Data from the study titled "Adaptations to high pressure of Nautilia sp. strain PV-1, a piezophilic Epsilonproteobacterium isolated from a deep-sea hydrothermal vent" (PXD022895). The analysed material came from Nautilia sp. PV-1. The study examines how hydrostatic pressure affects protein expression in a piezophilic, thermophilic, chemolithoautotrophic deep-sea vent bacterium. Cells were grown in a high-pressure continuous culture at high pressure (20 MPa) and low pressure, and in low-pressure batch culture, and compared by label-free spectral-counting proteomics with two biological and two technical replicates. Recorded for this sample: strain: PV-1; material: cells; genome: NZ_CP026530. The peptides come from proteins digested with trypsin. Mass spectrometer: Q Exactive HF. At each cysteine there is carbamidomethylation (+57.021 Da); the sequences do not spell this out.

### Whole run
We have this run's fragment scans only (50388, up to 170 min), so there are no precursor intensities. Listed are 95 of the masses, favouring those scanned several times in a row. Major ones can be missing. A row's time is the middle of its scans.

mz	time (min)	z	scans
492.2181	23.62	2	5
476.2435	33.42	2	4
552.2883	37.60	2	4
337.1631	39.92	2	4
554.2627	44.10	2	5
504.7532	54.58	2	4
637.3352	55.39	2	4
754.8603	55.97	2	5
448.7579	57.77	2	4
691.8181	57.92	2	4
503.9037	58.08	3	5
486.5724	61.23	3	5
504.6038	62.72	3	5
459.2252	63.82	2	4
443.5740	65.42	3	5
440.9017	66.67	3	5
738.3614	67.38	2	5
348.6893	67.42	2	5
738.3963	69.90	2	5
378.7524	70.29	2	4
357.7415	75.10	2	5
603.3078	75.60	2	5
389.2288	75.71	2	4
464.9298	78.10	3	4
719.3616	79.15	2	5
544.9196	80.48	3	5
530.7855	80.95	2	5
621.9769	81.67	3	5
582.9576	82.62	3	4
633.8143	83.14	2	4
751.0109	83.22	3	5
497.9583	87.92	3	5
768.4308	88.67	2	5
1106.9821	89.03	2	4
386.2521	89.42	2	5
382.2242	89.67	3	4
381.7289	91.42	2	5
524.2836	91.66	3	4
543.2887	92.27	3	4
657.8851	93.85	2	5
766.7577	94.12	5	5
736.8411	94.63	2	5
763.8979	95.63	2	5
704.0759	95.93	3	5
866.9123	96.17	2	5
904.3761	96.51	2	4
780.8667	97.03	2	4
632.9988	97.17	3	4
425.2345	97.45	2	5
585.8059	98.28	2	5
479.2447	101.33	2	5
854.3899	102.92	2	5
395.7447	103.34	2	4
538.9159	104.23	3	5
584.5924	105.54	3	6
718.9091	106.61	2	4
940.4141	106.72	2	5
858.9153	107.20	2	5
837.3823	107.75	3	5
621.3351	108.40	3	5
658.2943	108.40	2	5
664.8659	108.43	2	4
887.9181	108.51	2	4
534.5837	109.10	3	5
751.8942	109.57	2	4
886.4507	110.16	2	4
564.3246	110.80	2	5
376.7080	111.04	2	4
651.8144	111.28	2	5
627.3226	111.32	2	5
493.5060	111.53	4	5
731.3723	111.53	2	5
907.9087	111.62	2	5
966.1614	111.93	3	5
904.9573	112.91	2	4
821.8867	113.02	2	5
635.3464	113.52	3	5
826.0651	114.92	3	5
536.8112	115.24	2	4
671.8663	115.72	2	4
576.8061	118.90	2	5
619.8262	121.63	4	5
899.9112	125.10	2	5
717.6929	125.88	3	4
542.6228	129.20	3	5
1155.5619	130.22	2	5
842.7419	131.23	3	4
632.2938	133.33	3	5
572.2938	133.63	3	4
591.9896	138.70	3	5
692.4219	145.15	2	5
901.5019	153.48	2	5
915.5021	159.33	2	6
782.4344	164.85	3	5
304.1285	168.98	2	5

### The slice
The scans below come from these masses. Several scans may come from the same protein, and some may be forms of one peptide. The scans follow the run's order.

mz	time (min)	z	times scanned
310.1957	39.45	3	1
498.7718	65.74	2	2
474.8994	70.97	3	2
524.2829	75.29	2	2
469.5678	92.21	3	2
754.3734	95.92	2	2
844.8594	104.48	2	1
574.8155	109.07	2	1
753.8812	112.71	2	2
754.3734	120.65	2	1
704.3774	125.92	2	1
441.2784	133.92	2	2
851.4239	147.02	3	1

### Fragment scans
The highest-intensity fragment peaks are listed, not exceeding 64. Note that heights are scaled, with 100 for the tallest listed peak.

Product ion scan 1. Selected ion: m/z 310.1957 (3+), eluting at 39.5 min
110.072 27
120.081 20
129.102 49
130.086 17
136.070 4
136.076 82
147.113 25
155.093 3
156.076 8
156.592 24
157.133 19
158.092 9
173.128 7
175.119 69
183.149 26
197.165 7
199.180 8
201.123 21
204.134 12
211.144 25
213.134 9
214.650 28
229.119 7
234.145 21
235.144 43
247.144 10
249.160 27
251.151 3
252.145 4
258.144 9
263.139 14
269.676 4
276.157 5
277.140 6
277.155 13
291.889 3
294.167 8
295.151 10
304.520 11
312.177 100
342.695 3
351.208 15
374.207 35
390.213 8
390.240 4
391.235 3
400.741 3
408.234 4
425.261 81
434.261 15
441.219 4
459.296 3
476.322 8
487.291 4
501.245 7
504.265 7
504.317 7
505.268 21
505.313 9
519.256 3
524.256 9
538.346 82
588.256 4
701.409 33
Matched peaks: 175.119: y1 +R; 312.177: y2 +H; 156.592: y2^2; 425.261: y3 +I; 213.134: y3^2; 538.346: y4 +L; 269.676: y4^2; 701.409: y5 +Y; 351.208: y5^2; 400.741: y6^2 +V; 391.235: b3 +KVY; 504.317: b4 +L; 158.092: y1-NH3; 294.167: y2-H2O; 295.151: y2-NH3; 408.234: y3-NH3; 342.695: y5-NH3^2; 211.144: b2-NH3; 374.207: b3-NH3; 487.291: b4-NH3; 476.322: a4; 304.520: parent-NH3^3; 235.144: int VY-CO; 249.160: int YL-CO; 251.151: int IH; 263.139: int VY; 277.155: int YL; 390.240: int YLI; 110.072: imm H; 136.076: imm Y
Possible sequences:
#1 KVYLIHR (firm)

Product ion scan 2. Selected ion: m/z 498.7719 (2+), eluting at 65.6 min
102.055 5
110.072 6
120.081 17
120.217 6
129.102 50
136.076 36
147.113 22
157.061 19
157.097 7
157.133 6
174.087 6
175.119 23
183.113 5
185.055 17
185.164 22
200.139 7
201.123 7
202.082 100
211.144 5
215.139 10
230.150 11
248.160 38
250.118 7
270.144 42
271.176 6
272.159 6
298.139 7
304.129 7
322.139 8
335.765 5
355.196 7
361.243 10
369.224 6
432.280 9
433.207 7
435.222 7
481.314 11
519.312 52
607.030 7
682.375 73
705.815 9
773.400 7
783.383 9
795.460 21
Matched peaks: 147.113: y1 +K; 248.160: y2 +T; 361.243: y3 +I; 432.280: y4 +A; 519.312: y5 +S; 682.375: y6 +Y; 795.460: y7 +I; 202.082: b2 +SN; 129.102: y1-H2O; 230.150: y2-H2O; 185.055: b2-NH3; 298.139: b3-NH3; 174.087: a2; 215.139: int IT; 272.159: int SAI; 304.129: int YSA-H2O; 322.139: int YSA; 435.222: int IYSA; 136.076: imm Y
Possible sequences:
#1 SNIYSAITK (firm)

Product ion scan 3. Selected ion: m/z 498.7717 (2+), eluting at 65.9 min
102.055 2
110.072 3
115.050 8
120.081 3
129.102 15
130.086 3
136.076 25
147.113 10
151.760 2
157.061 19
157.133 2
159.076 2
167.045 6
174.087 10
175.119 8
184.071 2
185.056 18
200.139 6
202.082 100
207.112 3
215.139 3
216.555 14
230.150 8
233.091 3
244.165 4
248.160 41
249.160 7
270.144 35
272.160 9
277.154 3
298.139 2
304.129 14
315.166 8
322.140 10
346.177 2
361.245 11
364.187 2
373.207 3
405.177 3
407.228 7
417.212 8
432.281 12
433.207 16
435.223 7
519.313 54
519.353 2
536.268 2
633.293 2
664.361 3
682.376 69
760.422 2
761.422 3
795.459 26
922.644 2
Same precursor as scan 2 and at about the same time. Shared peaks include scan 2's b2, y1, y2, y3, y4, y5, y6 and y7.
Matched peaks: 147.113: y1 +K; 248.160: y2 +T; 361.245: y3 +I; 432.281: y4 +A; 519.313: y5 +S; 682.376: y6 +Y; 795.459: y7 +I; 202.082: b2 +SN; 315.166: b3 +I; 129.102: y1-H2O; 130.086: y1-NH3; 230.150: y2-H2O; 664.361: y6-H2O; 184.071: b2-H2O; 185.056: b2-NH3; 298.139: b3-NH3; 174.087: a2; 159.076: int SA; 215.139: int IT; 249.160: int IY-CO; 272.160: int SAI; 277.154: int IY; 304.129: int YSA-H2O; 322.140: int YSA; 346.177: int IYS-H2O; 364.187: int IYS; 373.207: int SAIT; 435.223: int IYSA; 136.076: imm Y
Possible sequences:
#1 SNIYSAITK (firm)

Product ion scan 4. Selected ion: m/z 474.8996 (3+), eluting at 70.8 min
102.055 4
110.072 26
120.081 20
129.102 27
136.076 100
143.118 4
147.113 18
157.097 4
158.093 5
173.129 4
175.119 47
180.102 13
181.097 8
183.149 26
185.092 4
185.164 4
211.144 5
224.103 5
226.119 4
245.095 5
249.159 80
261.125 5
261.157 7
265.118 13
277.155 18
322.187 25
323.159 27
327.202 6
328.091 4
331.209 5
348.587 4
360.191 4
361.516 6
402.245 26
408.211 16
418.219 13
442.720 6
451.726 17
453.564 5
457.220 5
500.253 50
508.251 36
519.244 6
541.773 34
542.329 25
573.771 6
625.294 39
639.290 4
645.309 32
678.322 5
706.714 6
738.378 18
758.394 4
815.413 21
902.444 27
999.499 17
Matched peaks: 175.119: y1 +R; 322.187: y2 +F; 226.119: y3^2 +E; 508.251: y4 +G; 645.309: y5 +H; 323.159: y5^2; 758.394: y6 +L; 815.413: y7 +G; 408.211: y7^2; 902.444: y8 +S; 451.726: y8^2; 999.499: y9 +P; 500.253: y9^2; 573.771: y10^2 +M[Oxidation]; 277.155: b2 +YI; 158.093: y1-NH3; 442.720: y8-H2O^2; 541.773: y10-CH4SO^2; 360.191: b3-CH4SO; 249.159: a2; 453.564: parent-CH4SO^3; 157.097: int PS-CO; 185.092: int PS; 245.095: int M[Oxidation]P; 261.125: int IM[Oxidation]; 102.055: imm E; 110.072: imm H; 120.081: imm F; 136.076: imm Y
Possible sequences:
#1 YIM[Oxidation]PSGLHGEFR (firm)

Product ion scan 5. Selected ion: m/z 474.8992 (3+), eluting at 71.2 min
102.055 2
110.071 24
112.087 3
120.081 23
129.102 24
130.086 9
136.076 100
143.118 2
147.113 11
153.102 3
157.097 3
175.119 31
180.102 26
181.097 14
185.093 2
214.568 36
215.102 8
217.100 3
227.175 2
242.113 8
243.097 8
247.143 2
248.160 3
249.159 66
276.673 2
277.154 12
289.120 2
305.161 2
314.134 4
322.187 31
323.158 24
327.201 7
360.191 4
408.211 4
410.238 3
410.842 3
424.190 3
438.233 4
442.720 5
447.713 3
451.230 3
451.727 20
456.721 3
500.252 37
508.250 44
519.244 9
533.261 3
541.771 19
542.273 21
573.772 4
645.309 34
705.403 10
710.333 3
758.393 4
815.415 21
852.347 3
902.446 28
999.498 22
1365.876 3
The same precursor as scan 4 and at about the same time. Shared peaks include scan 4's y6, y7, y7^2, y8, y8^2, y9, y9^2 and y10^2.
Matched peaks: 175.119: y1 +R; 322.187: y2 +F; 451.230: y3 +E; 508.250: y4 +G; 645.309: y5 +H; 323.158: y5^2; 758.393: y6 +L; 815.415: y7 +G; 408.211: y7^2; 902.446: y8 +S; 451.727: y8^2; 999.498: y9 +P; 500.252: y9^2; 573.772: y10^2 +M[Oxidation]; 277.154: b2 +YI; 424.190: b3 +M[Oxidation]; 305.161: y2-NH3; 442.720: y8-H2O^2; 541.771: y10-CH4SO^2; 360.191: b3-CH4SO; 249.159: a2; 157.097: int PS-CO; 185.093: int PS; 242.113: int PSG; 102.055: imm E; 110.071: imm H; 112.087: imm R-NH3; 120.081: imm F; 136.076: imm Y; 542.273: y10-CH4SO^2 isotope
Possible sequences:
#1 YIM[Oxidation]PSGLHGEFR (firm)

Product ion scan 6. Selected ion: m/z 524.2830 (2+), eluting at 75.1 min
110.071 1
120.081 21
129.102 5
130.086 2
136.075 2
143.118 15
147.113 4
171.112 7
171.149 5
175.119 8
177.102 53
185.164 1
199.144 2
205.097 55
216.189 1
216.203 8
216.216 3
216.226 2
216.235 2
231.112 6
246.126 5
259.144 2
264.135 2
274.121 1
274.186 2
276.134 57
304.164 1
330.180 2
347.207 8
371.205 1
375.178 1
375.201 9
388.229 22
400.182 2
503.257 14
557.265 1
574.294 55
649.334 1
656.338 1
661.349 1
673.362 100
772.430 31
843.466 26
Matched peaks: 175.119: y1 +R; 274.186: y2 +V; 388.229: y3 +N; 503.257: y4 +D; 574.294: y5 +A; 673.362: y6 +V; 772.430: y7 +V; 843.466: y8 +A; 205.097: b2 +GF; 276.134: b3 +A; 375.201: b4 +V; 371.205: y3-NH3; 557.265: y5-NH3; 656.338: y6-NH3; 177.102: a2; 347.207: a4; 143.118: int AV-CO; 171.112: int AV; 171.149: int VV-CO; 199.144: int VV; 400.182: int VADN; 120.081: imm F
Possible sequences:
#1 GFAVVADNVR (firm)

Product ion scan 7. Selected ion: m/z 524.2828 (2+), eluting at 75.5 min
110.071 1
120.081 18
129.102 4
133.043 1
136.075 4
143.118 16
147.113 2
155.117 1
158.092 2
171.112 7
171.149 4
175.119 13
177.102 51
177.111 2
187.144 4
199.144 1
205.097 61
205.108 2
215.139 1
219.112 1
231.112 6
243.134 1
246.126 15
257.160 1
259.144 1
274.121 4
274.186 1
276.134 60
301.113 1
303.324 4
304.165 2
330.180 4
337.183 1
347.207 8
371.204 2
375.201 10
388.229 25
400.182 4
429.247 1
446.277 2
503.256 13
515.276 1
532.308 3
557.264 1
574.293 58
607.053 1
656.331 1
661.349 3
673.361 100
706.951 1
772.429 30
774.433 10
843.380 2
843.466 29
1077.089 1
The same precursor as scan 6 and at about the same time. Recurring here: that scan's y1, y2, y3, y4, y5, y6, y7 and y8.
Matched peaks: 175.119: y1 +R; 274.186: y2 +V; 388.229: y3 +N; 503.256: y4 +D; 574.293: y5 +A; 673.361: y6 +V; 337.183: y6^2; 772.429: y7 +V; 843.466: y8 +A; 205.097: b2 +GF; 276.134: b3 +A; 375.201: b4 +V; 158.092: y1-NH3; 257.160: y2-NH3; 371.204: y3-NH3; 557.264: y5-NH3; 656.331: y6-NH3; 177.102: a2; 347.207: a4; 515.276: parent-H2O^2; 143.118: int AV-CO; 171.112: int AV; 171.149: int VV-CO; 199.144: int VV; 219.112: int FA; 301.113: int ADN; 400.182: int VADN; 120.081: imm F
Possible sequences:
#1 GFAVVADNVR (firm)

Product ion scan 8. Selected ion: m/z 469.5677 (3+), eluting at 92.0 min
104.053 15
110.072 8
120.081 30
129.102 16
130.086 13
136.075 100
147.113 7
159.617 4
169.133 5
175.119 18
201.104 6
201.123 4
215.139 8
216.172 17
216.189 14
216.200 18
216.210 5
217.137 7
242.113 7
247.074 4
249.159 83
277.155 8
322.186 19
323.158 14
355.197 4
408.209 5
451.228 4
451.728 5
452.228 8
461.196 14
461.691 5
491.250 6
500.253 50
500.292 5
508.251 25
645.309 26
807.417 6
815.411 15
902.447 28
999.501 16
Against scan 5, this peptide measures about 15.99 Da lighter. Shared peaks include that scan's y5, y5^2, y7, y7^2, y8, y8^2, y9 and y9^2.
Matched peaks: 175.119: y1 +R; 322.186: y2 +F; 451.228: y3 +E; 508.251: y4 +G; 645.309: y5 +H; 323.158: y5^2; 815.411: y7 +GL; 408.209: y7^2; 902.447: y8 +S; 451.728: y8^2; 999.501: y9 +P; 500.253: y9^2; 277.155: b2 +YI; 491.250: y9-H2O^2; 249.159: a2; 242.113: int PSG; 355.197: int PSGL; 104.053: imm M; 110.072: imm H; 120.081: imm F; 136.075: imm Y
Possible sequences:
#1 YIMPSGLHGEFR (firm)

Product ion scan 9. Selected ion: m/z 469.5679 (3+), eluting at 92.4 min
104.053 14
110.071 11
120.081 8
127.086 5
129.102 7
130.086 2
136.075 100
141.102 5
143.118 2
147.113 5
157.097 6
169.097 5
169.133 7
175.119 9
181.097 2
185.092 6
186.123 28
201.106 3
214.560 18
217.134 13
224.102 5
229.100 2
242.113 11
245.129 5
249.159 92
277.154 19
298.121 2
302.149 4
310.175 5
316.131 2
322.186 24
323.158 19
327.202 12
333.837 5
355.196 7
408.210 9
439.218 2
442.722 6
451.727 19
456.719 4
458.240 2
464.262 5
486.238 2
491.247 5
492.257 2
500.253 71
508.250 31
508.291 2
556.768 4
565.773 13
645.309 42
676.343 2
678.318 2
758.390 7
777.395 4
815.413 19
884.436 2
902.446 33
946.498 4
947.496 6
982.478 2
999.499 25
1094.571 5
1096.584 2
Same precursor as scan 8 and at about the same time. Recurring here: that scan's y5, y5^2, y7, y7^2, y8, y8^2, y9 and y9^2.
Matched peaks: 175.119: y1 +R; 322.186: y2 +F; 508.250: y4 +GE; 645.309: y5 +H; 323.158: y5^2; 758.390: y6 +L; 815.413: y7 +G; 408.210: y7^2; 902.446: y8 +S; 451.727: y8^2; 999.499: y9 +P; 500.253: y9^2; 333.837: y9^3; 565.773: y10^2 +M; 277.154: b2 +YI; 884.436: y8-H2O; 442.722: y8-H2O^2; 982.478: y9-NH3; 491.247: y9-H2O^2; 556.768: y10-H2O^2; 249.159: a2; 157.097: int PS-CO; 185.092: int PS; 201.106: int MP-CO; 217.134: int IM-CO; 224.102: int PSG-H2O; 229.100: int MP; 242.113: int PSG; 245.129: int IM; 298.121: int MPS-H2O; 316.131: int MPS; 355.196: int PSGL; 492.257: int PSGLH; 104.053: imm M; 110.071: imm H; 120.081: imm F; 136.075: imm Y
Possible sequences:
#1 YIMPSGLHGEFR (firm)

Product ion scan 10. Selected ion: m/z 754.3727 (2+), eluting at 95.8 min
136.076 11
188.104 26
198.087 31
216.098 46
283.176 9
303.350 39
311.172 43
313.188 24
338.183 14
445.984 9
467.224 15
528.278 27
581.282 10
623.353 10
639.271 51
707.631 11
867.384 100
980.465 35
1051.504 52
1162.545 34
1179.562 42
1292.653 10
Matched peaks: 338.183: y2 +YR; 467.224: y3 +E; 639.271: y5 +GD; 867.384: y7 +IN[Deamidated]; 980.465: y8 +I; 1051.504: y9 +A; 1179.562: y10 +Q; 1292.653: y11 +I; 216.098: b2 +NT; 528.278: b5 +IQA; 1162.545: y10-NH3; 581.282: y10-H2O^2; 198.087: b2-H2O; 311.172: b3-H2O; 623.353: b6-H2O; 188.104: a2; 313.188: int IQA; 136.076: imm Y
Possible sequences:
#1 NTIQAIIN[Deamidated]GDEYR (firm)

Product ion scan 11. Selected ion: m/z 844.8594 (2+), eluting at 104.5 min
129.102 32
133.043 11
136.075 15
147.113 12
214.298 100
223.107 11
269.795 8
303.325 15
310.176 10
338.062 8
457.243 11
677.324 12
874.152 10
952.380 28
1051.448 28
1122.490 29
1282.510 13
Matched peaks: 147.113: y1 +K; 310.176: y2 +Y; 457.243: y3 +F; 677.324: y5 +GY; 952.380: y7 +CD; 1051.448: y8 +V; 1122.490: y9 +A; 1282.510: y10 +C; 129.102: a2; 133.043: imm C(cam); 136.075: imm Y
Possible sequences:
#1 GVSYCAVCDGYFYK (firm)

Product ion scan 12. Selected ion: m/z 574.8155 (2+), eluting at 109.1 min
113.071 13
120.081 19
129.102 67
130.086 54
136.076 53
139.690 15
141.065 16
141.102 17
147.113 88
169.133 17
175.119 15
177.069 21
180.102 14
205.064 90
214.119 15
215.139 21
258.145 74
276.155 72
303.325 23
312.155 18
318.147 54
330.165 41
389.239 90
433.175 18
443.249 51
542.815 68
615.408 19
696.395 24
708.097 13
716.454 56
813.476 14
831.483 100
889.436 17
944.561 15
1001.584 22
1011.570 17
Matched peaks: 147.113: y1 +K; 276.155: y2 +E; 389.239: y3 +I; 615.408: y5 +LI; 716.454: y6 +T; 831.483: y7 +D; 944.561: y8 +L; 1001.584: y9 +G; 205.064: b2 +M[Oxidation]G; 318.147: b3 +L; 433.175: b4 +D; 129.102: y1-H2O; 130.086: y1-NH3; 258.145: y2-H2O; 813.476: y7-H2O; 141.065: b2-CH4SO; 696.395: b7-CH4SO; 177.069: a2; 542.815: parent-CH4SO^2; 215.139: int TL; 312.155: int LDT-H2O; 330.165: int LDT; 443.249: int LDTL
Possible sequences:
#1 M[Oxidation]GLDTLIIEK (firm)

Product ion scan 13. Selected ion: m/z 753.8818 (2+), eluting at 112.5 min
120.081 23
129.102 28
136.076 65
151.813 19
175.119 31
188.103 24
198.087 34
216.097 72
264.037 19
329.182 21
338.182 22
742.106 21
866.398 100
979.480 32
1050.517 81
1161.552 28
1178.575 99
Against scan 10, this peptide measures about 0.98 Da lighter. The peaks in common include that scan's b2 and y2. Shifted by that mass: that scan's y7 to 866.398, y8 to 979.480, y9 to 1050.517, y10 to 1178.575.
Matched peaks: 175.119: y1 +R; 338.182: y2 +Y; 866.398: y7; 979.480: y8 +I; 1050.517: y9 +A; 1178.575: y10 +Q; 216.097: b2 +NT; 329.182: b3 +I; 1161.552: y10-NH3; 198.087: b2-H2O; 188.103: a2; 136.076: imm Y
Possible sequences:
#1 NTIQAIINGDEYR (firm)

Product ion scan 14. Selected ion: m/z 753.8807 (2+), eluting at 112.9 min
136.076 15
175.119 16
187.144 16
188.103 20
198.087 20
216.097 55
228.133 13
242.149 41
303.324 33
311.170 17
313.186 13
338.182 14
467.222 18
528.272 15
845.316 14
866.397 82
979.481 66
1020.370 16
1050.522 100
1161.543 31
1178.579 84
Same precursor as scan 13 and at about the same time. Recurring here: that scan's b2, y1, y2, y7, y8, y9 and y10.
Matched peaks: 175.119: y1 +R; 338.182: y2 +Y; 467.222: y3 +E; 866.397: y7; 979.481: y8 +I; 1050.522: y9 +A; 1178.579: y10 +Q; 216.097: b2 +NT; 528.272: b5 +IQA; 1161.543: y10-NH3; 198.087: b2-H2O; 311.170: b3-H2O; 188.103: a2; 228.133: int IN; 242.149: int IQ; 313.186: int IQA; 136.076: imm Y
Possible sequences:
#1 NTIQAIINGDEYR (firm)

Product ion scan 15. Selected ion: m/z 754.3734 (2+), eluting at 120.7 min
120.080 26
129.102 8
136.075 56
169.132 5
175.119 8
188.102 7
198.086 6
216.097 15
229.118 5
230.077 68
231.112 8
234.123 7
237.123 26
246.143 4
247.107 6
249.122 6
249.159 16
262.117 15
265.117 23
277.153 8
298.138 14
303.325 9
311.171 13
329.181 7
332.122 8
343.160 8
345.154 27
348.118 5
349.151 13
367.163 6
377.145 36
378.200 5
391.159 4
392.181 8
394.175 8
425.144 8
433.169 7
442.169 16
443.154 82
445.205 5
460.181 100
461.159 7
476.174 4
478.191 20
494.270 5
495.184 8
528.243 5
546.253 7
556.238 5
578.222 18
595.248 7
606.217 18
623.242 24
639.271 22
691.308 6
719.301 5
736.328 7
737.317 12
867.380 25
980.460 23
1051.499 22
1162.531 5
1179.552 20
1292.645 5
The same precursor as scan 10, but 25 min later. Recurring here: that scan's b2, y5, y7, y8, y9, y10 and y11.
Matched peaks: 175.119: y1 +R; 639.271: y5; 867.380: y7 +IN[Deamidated]; 980.460: y8 +I; 1051.499: y9 +A; 1179.552: y10 +Q; 1292.645: y11 +I; 216.097: b2 +NT; 329.181: b3 +I; 1162.531: y10-NH3; 198.086: b2-H2O; 311.171: b3-H2O; 188.102: a2; 136.075: imm Y
Possible sequences:
#1 NTIQAIIN[Deamidated]GDEYR (firm)

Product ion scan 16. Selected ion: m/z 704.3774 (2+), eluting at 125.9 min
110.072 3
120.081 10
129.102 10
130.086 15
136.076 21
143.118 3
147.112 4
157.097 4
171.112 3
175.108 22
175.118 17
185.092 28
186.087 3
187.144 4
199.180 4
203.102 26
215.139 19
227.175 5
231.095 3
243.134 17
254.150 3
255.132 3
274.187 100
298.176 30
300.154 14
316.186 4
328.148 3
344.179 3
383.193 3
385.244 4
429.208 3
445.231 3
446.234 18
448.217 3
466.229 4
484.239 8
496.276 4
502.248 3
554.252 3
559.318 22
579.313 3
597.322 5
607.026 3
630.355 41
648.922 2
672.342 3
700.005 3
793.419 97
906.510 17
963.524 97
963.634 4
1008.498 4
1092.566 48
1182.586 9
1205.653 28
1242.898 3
Matched peaks: no assignments
Possible sequences: no confident match

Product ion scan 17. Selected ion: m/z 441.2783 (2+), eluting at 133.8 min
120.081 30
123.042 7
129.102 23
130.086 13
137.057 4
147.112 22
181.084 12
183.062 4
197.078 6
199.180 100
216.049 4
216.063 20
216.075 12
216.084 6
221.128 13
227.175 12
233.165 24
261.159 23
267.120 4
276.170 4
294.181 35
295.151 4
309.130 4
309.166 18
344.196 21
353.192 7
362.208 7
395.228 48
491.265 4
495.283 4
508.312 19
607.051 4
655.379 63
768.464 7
Matched peaks: 147.112: y1 +K; 294.181: y2 +F; 395.228: y3 +T; 508.312: y4 +I; 655.379: y5 +F; 768.464: y6 +I; 227.175: b2 +LI; 129.102: y1-H2O; 130.086: y1-NH3; 276.170: y2-H2O; 199.180: a2; 233.165: int IF-CO; 261.159: int IF; 344.196: int FIT-H2O; 362.208: int FIT; 120.081: imm F
Possible sequences:
#1 LIFITFK (firm)

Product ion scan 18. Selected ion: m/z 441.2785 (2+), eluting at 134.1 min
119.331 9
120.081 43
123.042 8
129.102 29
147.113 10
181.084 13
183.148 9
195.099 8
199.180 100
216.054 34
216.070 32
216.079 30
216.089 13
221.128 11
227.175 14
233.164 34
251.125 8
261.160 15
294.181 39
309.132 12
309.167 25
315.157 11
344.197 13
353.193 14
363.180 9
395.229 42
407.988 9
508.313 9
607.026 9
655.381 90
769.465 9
The same precursor as scan 17 and at about the same time. Recurring here: that scan's b2, y1, y2, y3, y4 and y5.
Matched peaks: 147.113: y1 +K; 294.181: y2 +F; 395.229: y3 +T; 508.313: y4 +I; 655.381: y5 +F; 227.175: b2 +LI; 129.102: y1-H2O; 199.180: a2; 233.164: int IF-CO; 261.160: int IF; 120.081: imm F
Possible sequences:
#1 LIFITFK (firm)

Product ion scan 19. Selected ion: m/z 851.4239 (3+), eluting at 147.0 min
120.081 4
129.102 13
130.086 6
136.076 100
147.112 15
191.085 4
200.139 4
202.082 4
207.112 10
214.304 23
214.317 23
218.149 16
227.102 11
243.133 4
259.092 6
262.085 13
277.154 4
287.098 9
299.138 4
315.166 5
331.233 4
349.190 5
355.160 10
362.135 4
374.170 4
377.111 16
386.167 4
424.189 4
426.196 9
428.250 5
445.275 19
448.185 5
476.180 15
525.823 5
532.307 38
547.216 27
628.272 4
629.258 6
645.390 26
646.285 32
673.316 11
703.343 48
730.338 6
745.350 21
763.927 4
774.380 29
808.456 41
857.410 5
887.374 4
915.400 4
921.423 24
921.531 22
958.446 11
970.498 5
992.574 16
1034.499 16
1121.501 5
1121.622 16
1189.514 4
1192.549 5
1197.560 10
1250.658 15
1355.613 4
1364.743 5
Matched peaks: 147.112: y1 +K; 218.149: y2 +A; 331.233: y3 +I; 445.275: y4 +N; 532.307: y5 +S; 645.390: y6 +L; 808.456: y7 +Y; 921.531: y8 +L; 992.574: y9 +A; 1121.622: y10 +E; 1250.658: y11 +E; 129.102: y1-H2O; 130.086: y1-NH3; 200.139: y2-H2O; 428.250: y4-NH3; 287.098: int GGGD; 315.166: int LSN; 136.076: imm Y
Possible sequences:
#1 N[Deamidated]MDVAVIGGGDSALEEALYLSNIAK with an M+1 precursor (good)

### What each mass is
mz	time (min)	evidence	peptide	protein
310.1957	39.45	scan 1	KVYLIHR	trxB
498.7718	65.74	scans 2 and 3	SNIYSAITK	Methyl-accepting chemotaxis sensory transducer (B9L8W0)
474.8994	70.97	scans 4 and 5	YIM[Oxidation]PSGLHGEFR	Methyl-accepting chemotaxis sensory transducer (B9L8W0)
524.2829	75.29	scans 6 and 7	GFAVVADNVR	Methyl-accepting chemotaxis sensory transducer (B9L8W0)
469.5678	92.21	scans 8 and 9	YIMPSGLHGEFR	Methyl-accepting chemotaxis sensory transducer (B9L8W0)
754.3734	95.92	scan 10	NTIQAIIN[Deamidated]GDEYR	Methyl-accepting chemotaxis sensory transducer (B9L8W0)
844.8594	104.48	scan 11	GVSYCAVCDGYFYK	trxB
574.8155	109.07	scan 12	M[Oxidation]GLDTLIIEK	trxB
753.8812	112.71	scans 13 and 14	NTIQAIINGDEYR	Methyl-accepting chemotaxis sensory transducer (B9L8W0)
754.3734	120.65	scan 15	NTIQAIIN[Deamidated]GDEYR	Methyl-accepting chemotaxis sensory transducer (B9L8W0)
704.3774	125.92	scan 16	unknown	-
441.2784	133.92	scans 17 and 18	LIFITFK	Methyl-accepting chemotaxis sensory transducer (B9L8W0)
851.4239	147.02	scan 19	N[Deamidated]MDVAVIGGGDSALEEALYLSNIAK with an M+1 precursor	trxB

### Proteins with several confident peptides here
- Scans 1, 11, 12 and 19: 4 peptides of Thioredoxin reductase (trxB, B9L6C5, Nautilia profundicola). These scans cover residues 23-32 and 127-172 of its 303 residues.
- Scans 2, 3, 4, 5, 6, 7, 8, 9, 10, 13, 14, 15, 17 and 18: 5 peptides of Methyl-accepting chemotaxis sensory transducer (NAMH_0656, B9L8W0, Nautilia profundicola). These scans cover residues 113-137, 277-286, 359-365 and 373-381 of its 491 residues.